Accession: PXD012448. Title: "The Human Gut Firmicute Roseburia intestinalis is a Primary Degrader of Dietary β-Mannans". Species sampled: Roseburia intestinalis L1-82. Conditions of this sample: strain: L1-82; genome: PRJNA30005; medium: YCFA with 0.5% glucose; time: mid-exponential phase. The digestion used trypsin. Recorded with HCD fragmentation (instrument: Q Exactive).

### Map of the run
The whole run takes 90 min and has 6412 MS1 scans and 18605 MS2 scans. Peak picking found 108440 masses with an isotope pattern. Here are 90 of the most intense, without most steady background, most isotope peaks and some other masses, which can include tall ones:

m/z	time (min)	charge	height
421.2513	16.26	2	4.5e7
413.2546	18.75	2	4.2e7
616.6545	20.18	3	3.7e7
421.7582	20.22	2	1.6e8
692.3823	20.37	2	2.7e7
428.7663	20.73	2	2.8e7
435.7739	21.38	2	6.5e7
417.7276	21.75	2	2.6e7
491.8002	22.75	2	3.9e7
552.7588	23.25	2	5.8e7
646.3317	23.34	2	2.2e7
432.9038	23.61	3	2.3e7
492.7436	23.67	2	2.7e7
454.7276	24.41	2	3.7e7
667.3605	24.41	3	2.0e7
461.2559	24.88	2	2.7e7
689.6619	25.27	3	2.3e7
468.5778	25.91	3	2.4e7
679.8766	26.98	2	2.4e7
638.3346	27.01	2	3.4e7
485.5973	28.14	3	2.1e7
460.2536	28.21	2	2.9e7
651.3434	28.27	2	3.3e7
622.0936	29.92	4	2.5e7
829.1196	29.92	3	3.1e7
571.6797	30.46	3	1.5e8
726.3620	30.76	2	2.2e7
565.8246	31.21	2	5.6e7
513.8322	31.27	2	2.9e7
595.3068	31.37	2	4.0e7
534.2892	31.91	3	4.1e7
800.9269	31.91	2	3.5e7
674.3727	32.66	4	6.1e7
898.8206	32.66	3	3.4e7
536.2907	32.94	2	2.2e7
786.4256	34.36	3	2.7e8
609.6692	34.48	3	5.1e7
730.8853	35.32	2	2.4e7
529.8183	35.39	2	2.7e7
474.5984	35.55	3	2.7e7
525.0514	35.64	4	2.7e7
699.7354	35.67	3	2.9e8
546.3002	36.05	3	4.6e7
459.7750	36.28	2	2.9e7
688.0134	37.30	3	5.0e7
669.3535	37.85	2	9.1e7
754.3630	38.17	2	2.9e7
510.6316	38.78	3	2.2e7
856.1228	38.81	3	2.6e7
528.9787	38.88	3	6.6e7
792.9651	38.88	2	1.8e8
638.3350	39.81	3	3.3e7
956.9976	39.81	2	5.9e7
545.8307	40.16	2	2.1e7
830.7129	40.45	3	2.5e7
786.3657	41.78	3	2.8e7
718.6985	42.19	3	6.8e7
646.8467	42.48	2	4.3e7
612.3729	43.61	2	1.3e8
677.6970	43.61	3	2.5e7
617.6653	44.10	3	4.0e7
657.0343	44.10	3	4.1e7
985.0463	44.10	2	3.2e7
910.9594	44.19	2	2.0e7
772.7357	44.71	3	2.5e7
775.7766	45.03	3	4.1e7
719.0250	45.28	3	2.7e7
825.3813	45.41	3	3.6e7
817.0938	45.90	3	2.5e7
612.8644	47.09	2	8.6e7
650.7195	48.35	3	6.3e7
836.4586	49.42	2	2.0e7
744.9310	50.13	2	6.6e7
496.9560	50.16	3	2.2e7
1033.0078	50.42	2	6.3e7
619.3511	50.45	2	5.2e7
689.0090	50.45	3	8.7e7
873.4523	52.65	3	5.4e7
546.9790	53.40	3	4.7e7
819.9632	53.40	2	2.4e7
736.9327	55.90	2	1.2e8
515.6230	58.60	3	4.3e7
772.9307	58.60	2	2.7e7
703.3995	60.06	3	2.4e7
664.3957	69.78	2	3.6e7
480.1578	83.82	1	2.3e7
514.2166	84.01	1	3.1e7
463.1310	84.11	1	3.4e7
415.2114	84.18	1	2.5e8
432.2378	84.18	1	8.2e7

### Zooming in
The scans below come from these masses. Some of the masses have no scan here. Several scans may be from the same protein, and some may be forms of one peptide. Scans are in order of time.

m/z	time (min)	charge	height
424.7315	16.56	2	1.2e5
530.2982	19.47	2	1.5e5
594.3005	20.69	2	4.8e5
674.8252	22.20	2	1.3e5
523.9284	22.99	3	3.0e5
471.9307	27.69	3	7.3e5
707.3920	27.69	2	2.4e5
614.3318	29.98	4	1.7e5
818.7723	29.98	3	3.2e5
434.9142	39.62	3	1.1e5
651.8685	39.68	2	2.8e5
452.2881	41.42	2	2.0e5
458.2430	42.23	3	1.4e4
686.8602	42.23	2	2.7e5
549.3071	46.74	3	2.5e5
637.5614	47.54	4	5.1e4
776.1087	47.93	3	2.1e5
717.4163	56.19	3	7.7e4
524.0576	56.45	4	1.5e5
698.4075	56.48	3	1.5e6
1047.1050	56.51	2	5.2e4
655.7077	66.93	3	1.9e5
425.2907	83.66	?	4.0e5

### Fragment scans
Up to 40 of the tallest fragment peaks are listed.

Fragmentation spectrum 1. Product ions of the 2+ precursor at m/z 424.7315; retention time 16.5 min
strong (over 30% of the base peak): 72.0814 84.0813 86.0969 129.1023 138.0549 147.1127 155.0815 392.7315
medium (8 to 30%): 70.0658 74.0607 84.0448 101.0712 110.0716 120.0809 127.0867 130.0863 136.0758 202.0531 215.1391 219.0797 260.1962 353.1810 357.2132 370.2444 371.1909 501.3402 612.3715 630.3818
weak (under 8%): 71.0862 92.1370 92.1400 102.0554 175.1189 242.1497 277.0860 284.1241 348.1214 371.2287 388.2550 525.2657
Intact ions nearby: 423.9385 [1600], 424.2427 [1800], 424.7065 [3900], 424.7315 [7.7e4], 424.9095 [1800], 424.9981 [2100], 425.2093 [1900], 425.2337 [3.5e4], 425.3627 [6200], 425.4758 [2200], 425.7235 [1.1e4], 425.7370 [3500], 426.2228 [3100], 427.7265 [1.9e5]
Leading candidate: AM(ox)EIQLK (high)
Fragment ions: 86.0969 [imm L/I], 129.1023 [y1-18], 84.0813 [imm K-17], 155.0815 [b2-64], 392.7315 [p-64^2], 147.1127 [y1], 630.3818 [y5], 130.0863 [y1-17], 260.1962 [y2], 219.0797 [b2], 84.0448 [imm E-18], 101.0712 [imm Q], 501.3402 [y4], 353.1810 [internal-EIQ-18], 612.3715 [y5-18], 371.1909 [internal-EIQ], 370.2444 [y3-18], 388.2550 [y3], 348.1214 [b3], 525.2657 [b5-64], 284.1241 [b3-64], 102.0554 [imm E], 371.2287 [y3-17]

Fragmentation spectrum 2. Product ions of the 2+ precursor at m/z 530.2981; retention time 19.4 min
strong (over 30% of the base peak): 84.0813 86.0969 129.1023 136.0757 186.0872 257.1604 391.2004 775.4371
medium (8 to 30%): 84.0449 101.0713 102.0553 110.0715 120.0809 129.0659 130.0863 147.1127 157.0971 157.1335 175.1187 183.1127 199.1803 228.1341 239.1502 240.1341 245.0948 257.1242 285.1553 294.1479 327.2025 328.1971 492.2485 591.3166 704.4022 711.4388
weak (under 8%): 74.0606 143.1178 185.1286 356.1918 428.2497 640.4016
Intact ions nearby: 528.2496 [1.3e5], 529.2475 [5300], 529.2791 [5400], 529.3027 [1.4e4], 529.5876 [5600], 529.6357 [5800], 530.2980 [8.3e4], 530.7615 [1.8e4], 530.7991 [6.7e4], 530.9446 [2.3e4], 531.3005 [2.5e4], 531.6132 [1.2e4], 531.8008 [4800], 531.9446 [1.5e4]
Leading candidate: GAGVAIVTPM(ox)K (high)
Fragment ions: 86.0969 [imm L/I], 129.1023 [y1-18], 391.2004 [y3], 186.0872 [b3], 257.1604 [a4], 84.0813 [imm K-17], 775.4371 [y7], 327.2025 [y3-64], 711.4388 [y7-64], 147.1127 [y1], 492.2485 [y4], 101.0713 [a2], 129.0659 [b2], 130.0863 [y1-17], 328.1971 [a5], 591.3166 [y5], 704.4022 [y6], 285.1553 [b4], 157.0971 [internal-GV], 157.1335 [internal-AI-28], 294.1479 [y2], 245.0948 [internal-PM(ox)], 228.1341 [internal-AGV], 356.1918 [b5], 640.4016 [y6-64], 74.0606 [imm T], 428.2497 [y4-64], 185.1286 [internal-AI]

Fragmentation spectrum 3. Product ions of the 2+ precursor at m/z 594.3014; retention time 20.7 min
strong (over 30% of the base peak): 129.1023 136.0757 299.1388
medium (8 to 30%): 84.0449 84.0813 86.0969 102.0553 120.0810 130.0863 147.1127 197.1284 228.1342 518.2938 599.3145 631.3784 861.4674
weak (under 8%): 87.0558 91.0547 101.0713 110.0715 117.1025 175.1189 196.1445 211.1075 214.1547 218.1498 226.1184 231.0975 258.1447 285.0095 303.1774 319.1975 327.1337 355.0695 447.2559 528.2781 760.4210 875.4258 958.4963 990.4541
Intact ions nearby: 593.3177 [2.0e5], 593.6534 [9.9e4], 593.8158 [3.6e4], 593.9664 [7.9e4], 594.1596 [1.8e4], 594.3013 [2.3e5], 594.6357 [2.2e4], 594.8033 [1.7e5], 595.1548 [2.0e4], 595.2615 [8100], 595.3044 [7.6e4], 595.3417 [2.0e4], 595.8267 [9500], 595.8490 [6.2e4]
Leading candidate: YYTEIANSVK (high)
Fragment ions: 136.0757 [imm Y], 299.1388 [a2], 129.1023 [y1-18], 84.0813 [imm K-17], 86.0969 [imm L/I], 861.4674 [y8], 147.1127 [y1], 130.0863 [y1-17], 102.0553 [imm E], 84.0449 [imm E-18], 518.2938 [y5], 631.3784 [y6], 327.1337 [b2], 760.4210 [y7], 231.0975 [internal-TE], 447.2559 [y4], 87.0558 [imm N]

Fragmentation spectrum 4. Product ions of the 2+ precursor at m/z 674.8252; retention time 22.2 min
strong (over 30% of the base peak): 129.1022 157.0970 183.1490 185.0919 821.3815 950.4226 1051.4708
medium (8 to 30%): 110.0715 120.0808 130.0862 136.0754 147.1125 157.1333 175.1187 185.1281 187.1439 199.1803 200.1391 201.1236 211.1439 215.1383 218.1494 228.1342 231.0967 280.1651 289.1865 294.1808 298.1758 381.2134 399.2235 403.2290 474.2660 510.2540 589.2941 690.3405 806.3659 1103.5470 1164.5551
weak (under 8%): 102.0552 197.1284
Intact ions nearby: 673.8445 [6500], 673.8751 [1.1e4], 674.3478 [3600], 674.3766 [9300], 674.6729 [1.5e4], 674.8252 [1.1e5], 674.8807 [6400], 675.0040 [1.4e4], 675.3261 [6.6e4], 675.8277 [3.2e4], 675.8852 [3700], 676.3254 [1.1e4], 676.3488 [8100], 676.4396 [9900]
Leading candidate: SPLTEMTDANAAK (high)
Fragment ions: 185.0919 [b2], 157.0970 [a2], 129.1022 [y1-18], 1051.4708 [y10], 950.4226 [y9], 821.3815 [y8], 183.1490 [internal-PL-28], 298.1758 [b3], 147.1125 [y1], 474.2660 [y5], 690.3405 [y7], 280.1651 [b3-18], 211.1439 [internal-PL], 1164.5551 [y11], 381.2134 [b4-18], 218.1494 [y2], 130.0862 [y1-17], 399.2235 [b4], 403.2290 [y4], 200.1391 [y2-18], 510.2540 [b5-18], 201.1236 [y2-17], 589.2941 [y6], 289.1865 [y3], 215.1383 [internal-LT], 231.0967 [internal-TE], 187.1439 [internal-LT-28], 197.1284 [internal-LT-18], 102.0552 [imm E]

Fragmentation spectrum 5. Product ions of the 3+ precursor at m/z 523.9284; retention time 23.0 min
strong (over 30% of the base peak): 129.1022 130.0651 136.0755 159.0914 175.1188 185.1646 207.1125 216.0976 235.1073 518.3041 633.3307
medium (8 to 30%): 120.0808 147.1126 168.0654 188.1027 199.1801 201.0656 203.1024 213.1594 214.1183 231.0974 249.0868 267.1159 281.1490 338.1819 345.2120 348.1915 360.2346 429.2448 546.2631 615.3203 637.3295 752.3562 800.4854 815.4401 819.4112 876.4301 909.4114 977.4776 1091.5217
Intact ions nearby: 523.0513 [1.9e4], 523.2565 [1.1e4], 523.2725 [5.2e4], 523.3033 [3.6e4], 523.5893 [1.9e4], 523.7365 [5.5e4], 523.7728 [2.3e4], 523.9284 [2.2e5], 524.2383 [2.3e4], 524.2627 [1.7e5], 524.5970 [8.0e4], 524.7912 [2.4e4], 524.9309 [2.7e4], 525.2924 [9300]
Leading candidate: unassigned

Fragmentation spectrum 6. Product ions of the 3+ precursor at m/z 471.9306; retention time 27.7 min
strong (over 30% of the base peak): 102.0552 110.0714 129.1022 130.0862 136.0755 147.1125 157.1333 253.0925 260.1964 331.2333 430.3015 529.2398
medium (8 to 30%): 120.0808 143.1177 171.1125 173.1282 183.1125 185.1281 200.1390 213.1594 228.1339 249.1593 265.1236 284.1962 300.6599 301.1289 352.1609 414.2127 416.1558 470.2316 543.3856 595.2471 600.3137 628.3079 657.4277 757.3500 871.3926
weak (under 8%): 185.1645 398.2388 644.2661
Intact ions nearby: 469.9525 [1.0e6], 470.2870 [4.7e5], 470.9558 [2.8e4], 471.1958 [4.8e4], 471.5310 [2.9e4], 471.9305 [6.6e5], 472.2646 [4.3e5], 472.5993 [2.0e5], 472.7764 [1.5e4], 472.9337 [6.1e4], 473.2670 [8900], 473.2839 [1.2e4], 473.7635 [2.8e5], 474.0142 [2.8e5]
Leading candidate: LYHDVENIVAIK (high)
Fragment ions: 147.1125 [y1], 430.3015 [y4], 331.2333 [y3], 129.1022 [y1-18], 260.1964 [y2], 130.0862 [y1-17], 529.2398 [b4], 110.0714 [imm H], 136.0755 [imm Y], 253.0925 [internal-HD], 102.0552 [imm E], 157.1333 [internal-AI-28], 871.3926 [b7], 628.3079 [b5], 757.3500 [b6], 301.1289 [internal-YH], 171.1125 [internal-VA], 414.2127 [b3], 200.1390 [internal-NI-28], 416.1558 [internal-YHD], 284.1962 [internal-IVA], 249.1593 [a2], 657.4277 [y6], 543.3856 [y5], 228.1339 [internal-NI], 265.1236 [b4^2], 600.3137 [a5], 185.1281 [internal-AI], 213.1594 [internal-IV], 352.1609 [internal-HDV], 143.1177 [internal-VA-28], 185.1645 [internal-IV-28], 398.2388 [internal-NIVA]

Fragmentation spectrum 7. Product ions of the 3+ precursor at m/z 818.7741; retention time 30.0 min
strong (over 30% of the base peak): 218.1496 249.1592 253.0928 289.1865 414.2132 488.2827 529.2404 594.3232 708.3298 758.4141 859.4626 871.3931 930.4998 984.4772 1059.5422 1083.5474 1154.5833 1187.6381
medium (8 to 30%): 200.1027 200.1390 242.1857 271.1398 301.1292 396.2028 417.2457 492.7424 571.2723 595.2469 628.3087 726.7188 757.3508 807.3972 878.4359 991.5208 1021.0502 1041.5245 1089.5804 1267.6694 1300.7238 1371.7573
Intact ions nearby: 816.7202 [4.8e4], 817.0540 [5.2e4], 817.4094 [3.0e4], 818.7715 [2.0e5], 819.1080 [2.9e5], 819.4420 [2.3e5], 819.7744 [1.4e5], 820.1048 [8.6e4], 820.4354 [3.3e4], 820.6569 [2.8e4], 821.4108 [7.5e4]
Against scan 6, the neutral mass is about 1040.53 Da heavier. Shared peaks include that scan's b3, b4, b5, b6 and b7. Moved by the same mass: that scan's y1 to 1187.6381 (y12 here), y2 to 1300.7238 (y13 here), y3 to 1371.7573 (y14 here).
Leading candidate: LYHDVENIVAIKEATGNVAQAAK (high)
Fragment ions: 1059.5422 [y11], 984.4772 [b8], 871.3931 [b7], 930.4998 [y10], 1187.6381 [y12], 253.0928 [internal-HD], 414.2132 [b3], 1154.5833 [b10], 859.4626 [y9], 249.1592 [a2], 289.1865 [y3], 758.4141 [y8], 1083.5474 [b9], 488.2827 [y5], 529.2404 [b4], 218.1496 [y2], 594.3232 [y12^2], 726.7188 [y21^3], 628.3087 [b5], 417.2457 [y4], 396.2028 [b3-18], 1021.0502 [y20^2], 1371.7573 [y14], 492.7424 [b8^2], 301.1292 [internal-YH], 1041.5245 [y11-18], 1267.6694 [b11], 271.1398 [internal-GNV], 1300.7238 [y13], 757.3508 [b6], 200.1027 [internal-AQ], 242.1857 [internal-IK], 1089.5804 [y21^2], 200.1390 [y2-18]

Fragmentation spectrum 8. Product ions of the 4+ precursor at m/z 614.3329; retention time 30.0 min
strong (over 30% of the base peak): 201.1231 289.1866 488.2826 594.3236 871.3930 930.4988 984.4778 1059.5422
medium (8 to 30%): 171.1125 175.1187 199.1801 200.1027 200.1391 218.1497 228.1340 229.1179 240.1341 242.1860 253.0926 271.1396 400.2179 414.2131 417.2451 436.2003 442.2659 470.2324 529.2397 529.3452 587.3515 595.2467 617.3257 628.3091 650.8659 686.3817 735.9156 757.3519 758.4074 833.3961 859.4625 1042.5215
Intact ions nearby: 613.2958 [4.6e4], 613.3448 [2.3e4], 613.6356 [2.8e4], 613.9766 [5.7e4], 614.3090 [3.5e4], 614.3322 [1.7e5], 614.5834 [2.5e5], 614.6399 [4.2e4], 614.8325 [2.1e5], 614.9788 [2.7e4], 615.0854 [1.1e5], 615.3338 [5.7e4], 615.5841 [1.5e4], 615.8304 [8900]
The same neutral mass as scan 7, at another charge and at about the same time. Recurring here: that scan's y3, y4, y5, y8, y9, y10, y11 and y12^2.
Leading candidate: LYHDVENIVAIKEATGNVAQAAK (high)
Fragment ions: 871.3930 [b7], 488.2826 [y5], 201.1231 [y2-17], 984.4778 [b8], 594.3236 [y12^2], 1059.5422 [y11], 289.1866 [y3], 930.4988 [y10], 529.2397 [b4], 757.3519 [b6], 628.3091 [b5], 735.9156 [y15^2], 686.3817 [y14^2], 218.1497 [y2], 253.0926 [internal-HD], 587.3515 [y6], 271.1396 [internal-GNV], 758.4074 [y8], 436.2003 [b7^2], 417.2451 [y4], 414.2131 [b3], 859.4625 [y9], 200.1391 [y2-18], 200.1027 [internal-AQ], 229.1179 [internal-VE], 400.2179 [y4-17], 171.1125 [internal-VA], 442.2659 [internal-AIKE], 242.1860 [internal-IK], 228.1340 [internal-NI], 1042.5215 [y11-17], 650.8659 [y13^2]

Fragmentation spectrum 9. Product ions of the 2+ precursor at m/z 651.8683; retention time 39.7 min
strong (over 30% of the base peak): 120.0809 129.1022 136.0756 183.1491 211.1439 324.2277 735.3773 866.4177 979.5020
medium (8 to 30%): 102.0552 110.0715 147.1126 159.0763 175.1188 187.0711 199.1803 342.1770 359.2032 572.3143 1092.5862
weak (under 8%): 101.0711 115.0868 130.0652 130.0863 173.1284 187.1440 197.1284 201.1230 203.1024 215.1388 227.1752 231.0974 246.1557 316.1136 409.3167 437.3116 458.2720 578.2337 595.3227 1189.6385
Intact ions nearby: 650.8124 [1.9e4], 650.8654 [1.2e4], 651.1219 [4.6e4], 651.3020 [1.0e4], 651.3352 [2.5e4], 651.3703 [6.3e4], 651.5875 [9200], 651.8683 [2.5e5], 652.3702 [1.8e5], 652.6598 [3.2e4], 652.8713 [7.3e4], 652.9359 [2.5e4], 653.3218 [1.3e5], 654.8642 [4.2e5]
Leading candidate: LPIIMYNVPSR (high)
Fragment ions: 211.1439 [b2], 183.1491 [a2], 866.4177 [y7], 979.5020 [y8], 324.2277 [b3], 735.3773 [y6], 136.0756 [imm Y], 1092.5862 [y9], 359.2032 [y3], 175.1188 [y1], 572.3143 [y5], 199.1803 [internal-II-28], 342.1770 [y3-17], 437.3116 [b4], 227.1752 [internal-II], 458.2720 [y4], 409.3167 [a4], 595.3227 [y10^2], 1189.6385 [y10], 197.1284 [internal-VP]

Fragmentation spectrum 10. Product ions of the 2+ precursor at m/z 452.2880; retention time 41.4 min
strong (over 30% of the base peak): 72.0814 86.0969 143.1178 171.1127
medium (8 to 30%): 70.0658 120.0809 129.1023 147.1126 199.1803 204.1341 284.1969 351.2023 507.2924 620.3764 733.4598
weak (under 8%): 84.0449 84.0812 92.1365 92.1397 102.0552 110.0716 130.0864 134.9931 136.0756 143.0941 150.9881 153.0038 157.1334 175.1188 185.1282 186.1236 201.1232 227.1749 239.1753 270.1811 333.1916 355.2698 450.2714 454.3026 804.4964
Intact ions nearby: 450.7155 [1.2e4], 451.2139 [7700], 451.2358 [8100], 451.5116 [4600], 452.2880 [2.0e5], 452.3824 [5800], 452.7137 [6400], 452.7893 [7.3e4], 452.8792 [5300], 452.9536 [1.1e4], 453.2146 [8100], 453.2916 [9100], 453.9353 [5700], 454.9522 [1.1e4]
Leading candidate: VALLGVFGK (high)
Fragment ions: 72.0814 [imm V], 86.0969 [imm L/I], 143.1178 [a2], 171.1127 [b2], 351.2023 [y3], 507.2924 [y5], 204.1341 [y2], 620.3764 [y6], 120.0809 [imm F], 284.1969 [b3], 733.4598 [y7], 199.1803 [internal-LL-28], 129.1023 [y1-18], 147.1126 [y1], 804.4964 [y8], 84.0812 [imm K-17], 227.1749 [internal-LL], 157.1334 [internal-AL-28], 270.1811 [internal-LGV], 450.2714 [y4], 185.1282 [internal-AL], 130.0864 [y1-17], 186.1236 [y2-18], 333.1916 [y3-18], 454.3026 [b5]

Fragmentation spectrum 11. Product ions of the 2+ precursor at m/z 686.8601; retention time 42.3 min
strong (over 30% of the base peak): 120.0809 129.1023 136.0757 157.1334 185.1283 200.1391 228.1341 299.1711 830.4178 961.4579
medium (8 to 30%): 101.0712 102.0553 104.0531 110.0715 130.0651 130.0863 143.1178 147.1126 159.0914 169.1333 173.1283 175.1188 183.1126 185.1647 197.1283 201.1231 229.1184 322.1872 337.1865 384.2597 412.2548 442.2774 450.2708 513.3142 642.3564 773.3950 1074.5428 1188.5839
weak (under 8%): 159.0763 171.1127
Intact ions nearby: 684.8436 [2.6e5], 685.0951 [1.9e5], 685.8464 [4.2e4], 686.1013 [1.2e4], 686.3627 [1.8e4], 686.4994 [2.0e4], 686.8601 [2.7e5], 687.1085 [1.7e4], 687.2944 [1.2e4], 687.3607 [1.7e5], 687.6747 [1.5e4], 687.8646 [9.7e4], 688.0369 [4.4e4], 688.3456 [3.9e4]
Leading candidate: ALNLMGMEAGPLR (high)
Fragment ions: 830.4178 [y8], 299.1711 [b3], 961.4579 [y9], 157.1334 [a2], 185.1283 [b2], 228.1341 [internal-LN], 200.1391 [internal-LN-28], 175.1188 [y1], 513.3142 [y5], 1074.5428 [y10], 442.2774 [y4], 642.3564 [y6], 102.0553 [imm E], 412.2548 [b4], 1188.5839 [y11], 104.0531 [imm M], 773.3950 [y7], 384.2597 [a4]

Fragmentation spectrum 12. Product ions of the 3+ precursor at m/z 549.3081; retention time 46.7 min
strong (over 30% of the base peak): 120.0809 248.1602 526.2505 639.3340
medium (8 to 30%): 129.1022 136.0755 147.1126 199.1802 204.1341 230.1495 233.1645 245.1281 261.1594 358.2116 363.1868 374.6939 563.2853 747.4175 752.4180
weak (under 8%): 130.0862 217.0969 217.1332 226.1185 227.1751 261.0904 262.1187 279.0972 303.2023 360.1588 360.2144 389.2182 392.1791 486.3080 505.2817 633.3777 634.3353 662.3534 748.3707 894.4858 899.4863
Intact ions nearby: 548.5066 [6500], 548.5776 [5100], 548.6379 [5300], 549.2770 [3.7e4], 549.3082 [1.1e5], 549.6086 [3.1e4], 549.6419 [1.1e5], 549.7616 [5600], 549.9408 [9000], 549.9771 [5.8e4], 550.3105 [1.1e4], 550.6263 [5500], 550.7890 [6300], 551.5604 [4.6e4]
Leading candidate: VPDLDVIISAHTHTK (medium)
Fragment ions: 248.1602 [y2], 639.3340 [b6], 129.1022 [y1-18], 752.4180 [b7], 147.1126 [y1], 230.1495 [y2-18], 894.4858 [y8], 130.0862 [y1-17]
Further peaks fit a co-eluting peptide: FIQM(ox)FSDVVMEVGK/3 at m/z 549.27, with 204.1341 [y2], 261.1594 [b2], 303.2023 [y3], 389.2182 [b3], 563.2853 [y5], 662.3534 [y6]

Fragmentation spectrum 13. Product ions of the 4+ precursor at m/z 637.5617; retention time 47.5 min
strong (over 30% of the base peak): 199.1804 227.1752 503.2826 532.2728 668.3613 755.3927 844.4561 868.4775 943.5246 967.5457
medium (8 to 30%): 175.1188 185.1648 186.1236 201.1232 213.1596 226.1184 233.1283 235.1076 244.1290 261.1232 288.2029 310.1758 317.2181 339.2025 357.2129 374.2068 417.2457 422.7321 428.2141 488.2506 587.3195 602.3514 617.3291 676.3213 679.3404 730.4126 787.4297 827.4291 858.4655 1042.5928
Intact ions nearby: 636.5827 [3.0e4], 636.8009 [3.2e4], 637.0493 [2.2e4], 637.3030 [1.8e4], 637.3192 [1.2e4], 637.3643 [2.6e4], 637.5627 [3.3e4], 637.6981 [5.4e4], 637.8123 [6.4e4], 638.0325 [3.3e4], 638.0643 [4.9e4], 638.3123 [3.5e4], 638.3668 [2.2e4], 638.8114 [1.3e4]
Leading candidate: no reliable match
Part of the spectrum fits: DKIPYINVVISGTSLYK/3 at m/z 637.36, with 244.1290 [b2], 310.1758 [y2], 357.2129 [b3], 617.3291 [b5], 668.3613 [y6], 730.4126 [b6], 755.3927 [y7], 844.4561 [b7], 868.4775 [y8], 943.5246 [b8], 967.5457 [y9], 1042.5928 [b9]

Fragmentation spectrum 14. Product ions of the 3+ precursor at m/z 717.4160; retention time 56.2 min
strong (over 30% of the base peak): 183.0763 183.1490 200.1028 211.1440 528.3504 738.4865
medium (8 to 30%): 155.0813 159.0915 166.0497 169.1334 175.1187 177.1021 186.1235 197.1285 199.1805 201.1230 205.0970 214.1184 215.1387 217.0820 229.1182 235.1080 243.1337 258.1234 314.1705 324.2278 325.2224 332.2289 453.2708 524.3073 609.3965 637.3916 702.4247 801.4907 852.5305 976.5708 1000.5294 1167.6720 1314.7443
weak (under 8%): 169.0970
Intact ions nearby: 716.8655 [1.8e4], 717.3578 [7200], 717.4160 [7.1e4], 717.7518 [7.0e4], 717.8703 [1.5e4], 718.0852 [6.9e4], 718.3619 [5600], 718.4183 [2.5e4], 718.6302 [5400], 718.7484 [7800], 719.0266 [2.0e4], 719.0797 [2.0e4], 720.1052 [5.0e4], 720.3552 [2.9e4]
Leading candidate: AQPLIEALFSEVNPIPVK(cam)K (very low) / AQPLIEALFSEVNPIPVKK(cam) (very low)
Fragment ions for the first candidate: 528.3504 [y4], 200.1028 [b2], 183.0763 [b2-17], 738.4865 [y6], 524.3073 [internal-PLIEA], 332.2289 [y2], 1314.7443 [y11], 637.3916 [internal-PLIEAL], 852.5305 [y7], 1167.6720 [y10], 314.1705 [internal-IEA], 324.2278 [internal-PLI], 453.2708 [internal-PLIE]

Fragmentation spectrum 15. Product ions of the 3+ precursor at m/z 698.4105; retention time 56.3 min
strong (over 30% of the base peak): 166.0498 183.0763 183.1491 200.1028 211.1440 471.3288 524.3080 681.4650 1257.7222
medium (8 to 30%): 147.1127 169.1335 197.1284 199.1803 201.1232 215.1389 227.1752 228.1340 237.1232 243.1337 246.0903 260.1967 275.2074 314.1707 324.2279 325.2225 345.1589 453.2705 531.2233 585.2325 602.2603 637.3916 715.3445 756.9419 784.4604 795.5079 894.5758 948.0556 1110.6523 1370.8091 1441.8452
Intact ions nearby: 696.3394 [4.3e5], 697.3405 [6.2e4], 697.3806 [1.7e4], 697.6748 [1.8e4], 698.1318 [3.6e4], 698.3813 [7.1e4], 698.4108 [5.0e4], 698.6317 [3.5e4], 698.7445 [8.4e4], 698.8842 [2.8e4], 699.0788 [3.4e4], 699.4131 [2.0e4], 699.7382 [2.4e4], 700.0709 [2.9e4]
Leading candidate: AQPLIEALFSEVNPIPVKK (high)
Fragment ions: 471.3288 [y4], 211.1440 [internal-PL], 200.1028 [b2], 183.1491 [internal-PL-28], 183.0763 [b2-17], 681.4650 [y6], 524.3080 [internal-PLIEA], 1257.7222 [y11], 1110.6523 [y10], 637.3916 [internal-PLIEAL], 795.5079 [y7], 324.2279 [internal-PLI], 453.2705 [internal-PLIE], 314.1707 [internal-IEA], 147.1127 [y1], 199.1803 [internal-LI-28], 275.2074 [y2], 325.2225 [internal-PVK], 243.1337 [internal-IE], 1441.8452 [y13], 197.1284 [internal-PV], 227.1752 [internal-LI], 1370.8091 [y12], 215.1389 [internal-IE-28], 894.5758 [y8], 169.1335 [internal-PV-28]

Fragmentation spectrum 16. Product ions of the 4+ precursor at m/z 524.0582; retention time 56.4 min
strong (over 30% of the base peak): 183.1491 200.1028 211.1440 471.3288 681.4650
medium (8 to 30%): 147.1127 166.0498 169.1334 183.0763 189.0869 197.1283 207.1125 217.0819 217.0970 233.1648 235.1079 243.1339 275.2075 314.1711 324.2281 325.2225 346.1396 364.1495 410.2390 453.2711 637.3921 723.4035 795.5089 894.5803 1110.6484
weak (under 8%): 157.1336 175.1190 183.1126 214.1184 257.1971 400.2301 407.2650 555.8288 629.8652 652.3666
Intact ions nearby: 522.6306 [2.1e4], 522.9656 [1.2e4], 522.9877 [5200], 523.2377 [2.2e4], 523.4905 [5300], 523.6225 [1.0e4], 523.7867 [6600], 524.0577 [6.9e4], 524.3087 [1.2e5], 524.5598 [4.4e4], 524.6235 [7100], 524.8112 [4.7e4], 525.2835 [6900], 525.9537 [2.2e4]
The same neutral mass as scan 15, in a different charge state and at about the same time. Recurring here: scan 15's b2, y1, y2, y4, y6, y7, y8 and y10.
Leading candidate: AQPLIEALFSEVNPIPVKK (high)
Fragment ions: 471.3288 [y4], 183.1491 [internal-PL-28], 681.4650 [y6], 200.1028 [b2], 211.1440 [internal-PL], 183.0763 [b2-17], 275.2075 [y2], 795.5089 [y7], 217.0819 [internal-SE], 453.2711 [internal-PLIE], 325.2225 [internal-PVK], 324.2281 [internal-PLI], 346.1396 [internal-FSE-18], 169.1334 [internal-PV-28], 637.3921 [internal-PLIEAL], 723.4035 [b7], 314.1711 [internal-IEA], 894.5803 [y8], 197.1283 [internal-PV], 147.1127 [y1], 364.1495 [internal-FSE], 410.2390 [b4], 217.0970 [internal-FS-18], 207.1125 [internal-FS-28], 1110.6484 [y10], 243.1339 [internal-IE], 189.0869 [internal-SE-28], 235.1079 [internal-FS], 407.2650 [internal-PIPV], 652.3666 [b6], 555.8288 [y10^2], 214.1184 [internal-VN], 257.1971 [y2-18]

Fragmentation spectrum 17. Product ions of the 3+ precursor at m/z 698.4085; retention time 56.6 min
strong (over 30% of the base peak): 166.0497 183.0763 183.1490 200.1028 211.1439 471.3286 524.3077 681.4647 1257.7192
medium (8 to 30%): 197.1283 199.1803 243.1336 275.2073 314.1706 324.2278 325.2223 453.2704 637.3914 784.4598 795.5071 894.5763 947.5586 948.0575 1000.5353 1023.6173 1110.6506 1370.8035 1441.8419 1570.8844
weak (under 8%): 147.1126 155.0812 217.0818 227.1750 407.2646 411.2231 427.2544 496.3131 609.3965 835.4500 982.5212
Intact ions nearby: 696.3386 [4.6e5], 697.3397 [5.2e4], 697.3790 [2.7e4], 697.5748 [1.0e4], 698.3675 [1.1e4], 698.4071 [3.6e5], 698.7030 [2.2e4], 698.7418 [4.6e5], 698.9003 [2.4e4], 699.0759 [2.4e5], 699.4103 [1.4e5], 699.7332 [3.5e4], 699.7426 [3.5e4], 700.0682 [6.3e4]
The same neutral mass as scan 16, in a different charge state and at about the same time. Shared peaks include scan 16's b2, y1, y2, y4, y6, y7, y8 and y10.
Leading candidate: AQPLIEALFSEVNPIPVKK (high)
Fragment ions: 471.3286 [y4], 211.1439 [internal-PL], 200.1028 [b2], 183.1490 [internal-PL-28], 183.0763 [b2-17], 681.4647 [y6], 524.3077 [internal-PLIEA], 1257.7192 [y11], 1110.6506 [y10], 795.5071 [y7], 637.3914 [internal-PLIEAL], 453.2704 [internal-PLIE], 324.2278 [internal-PLI], 325.2223 [internal-PVK], 314.1706 [internal-IEA], 275.2073 [y2], 1370.8035 [y12], 948.0575 [y17^2 M+1], 894.5763 [y8], 1570.8844 [y14], 1441.8419 [y13], 199.1803 [internal-LI-28], 947.5586 [y17^2], 197.1283 [internal-PV], 243.1336 [internal-IE], 1023.6173 [y9], 147.1126 [y1], 227.1750 [internal-LI], 407.2646 [internal-PIPV], 427.2544 [internal-LIEA], 217.0818 [internal-SE]

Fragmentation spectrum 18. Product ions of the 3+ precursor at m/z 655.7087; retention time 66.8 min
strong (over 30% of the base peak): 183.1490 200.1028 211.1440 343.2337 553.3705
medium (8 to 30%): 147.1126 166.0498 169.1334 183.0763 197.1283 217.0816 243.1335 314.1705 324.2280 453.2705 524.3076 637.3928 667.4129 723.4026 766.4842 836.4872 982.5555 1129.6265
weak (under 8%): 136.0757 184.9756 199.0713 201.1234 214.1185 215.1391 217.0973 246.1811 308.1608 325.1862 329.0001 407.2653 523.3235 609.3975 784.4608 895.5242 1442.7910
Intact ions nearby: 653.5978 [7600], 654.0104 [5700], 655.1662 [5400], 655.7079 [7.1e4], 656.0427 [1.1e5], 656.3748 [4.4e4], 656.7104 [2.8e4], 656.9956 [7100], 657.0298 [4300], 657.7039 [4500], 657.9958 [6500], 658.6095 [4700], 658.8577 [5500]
Against scan 17, the neutral mass is about 128.10 Da lighter. Recurring here: that scan's b2 and y1. Shifted by that mass: that scan's y4 to 343.2337 (y3 here), y6 to 553.3705 (y5 here), y7 to 667.4129 (y6 here), y8 to 766.4842 (y7 here), y9 to 895.5242 (y8 here).
Leading candidate: AQPLIEALFSEVNPIPVK (high)
Fragment ions: 343.2337 [y3], 211.1440 [internal-PL], 200.1028 [b2], 183.1490 [internal-PL-28], 553.3705 [y5], 183.0763 [b2-17], 524.3076 [internal-PLIEA], 147.1126 [y1], 982.5555 [y9], 667.4129 [y6], 453.2705 [internal-PLIE], 324.2280 [internal-PLI], 169.1334 [internal-PV-28], 766.4842 [y7], 1129.6265 [y10], 197.1283 [internal-PV], 217.0816 [internal-SE], 637.3928 [internal-PLIEAL], 723.4026 [b7], 314.1705 [internal-IEA], 243.1335 [internal-IE], 836.4872 [b8], 214.1185 [internal-VN], 246.1811 [y2], 325.1862 [internal-NPI], 895.5242 [y8], 523.3235 [b5], 199.0713 [internal-SE-18], 407.2653 [internal-PIPV], 215.1391 [internal-IE-28], 1442.7910 [y13]

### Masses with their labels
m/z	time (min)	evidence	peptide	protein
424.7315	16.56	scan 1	AM(ox)EIQLK	dapA
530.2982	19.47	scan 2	GAGVAIVTPM(ox)K	dapA
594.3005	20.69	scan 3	YYTEIANSVK	dapA
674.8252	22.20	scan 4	SPLTEMTDANAAK	dapA
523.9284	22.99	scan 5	unknown	-
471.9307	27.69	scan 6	LYHDVENIVAIK	dapA
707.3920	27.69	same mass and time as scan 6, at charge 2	LYHDVENIVAIK	dapA
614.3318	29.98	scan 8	LYHDVENIVAIKEATGNVAQAAK	dapA
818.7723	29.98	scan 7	LYHDVENIVAIKEATGNVAQAAK	dapA
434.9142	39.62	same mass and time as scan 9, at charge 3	LPIIMYNVPSR	dapA
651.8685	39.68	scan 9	LPIIMYNVPSR	dapA
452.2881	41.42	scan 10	VALLGVFGK	yfkN
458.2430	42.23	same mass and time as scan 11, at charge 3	ALNLMGMEAGPLR	dapA
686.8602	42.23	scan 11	ALNLMGMEAGPLR	dapA
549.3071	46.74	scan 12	VPDLDVIISAHTHTK (uncertain)	yfkN, if the peptide is right
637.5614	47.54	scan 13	unknown	-
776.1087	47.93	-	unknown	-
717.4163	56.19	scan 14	AQPLIEALFSEVNPIPVK(cam)K (only a guess)	dapA, if the peptide is right
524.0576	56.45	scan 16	AQPLIEALFSEVNPIPVKK	dapA
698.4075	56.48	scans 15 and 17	AQPLIEALFSEVNPIPVKK	dapA
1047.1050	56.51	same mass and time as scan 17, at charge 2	AQPLIEALFSEVNPIPVKK	dapA
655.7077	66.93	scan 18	AQPLIEALFSEVNPIPVK	dapA
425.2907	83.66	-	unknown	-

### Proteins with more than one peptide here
- Scans 1, 2, 3, 4, 6, 7, 8, 9, 11, 15, 16, 17 and 18: 10 peptides of 4-hydroxy-tetrahydrodipicolinate synthase (dapA, C7GAJ1). These scans cover residues 6-16, 120-140, 153-175 and 232-283 of its 296 residues. Scan 14 may belong here too.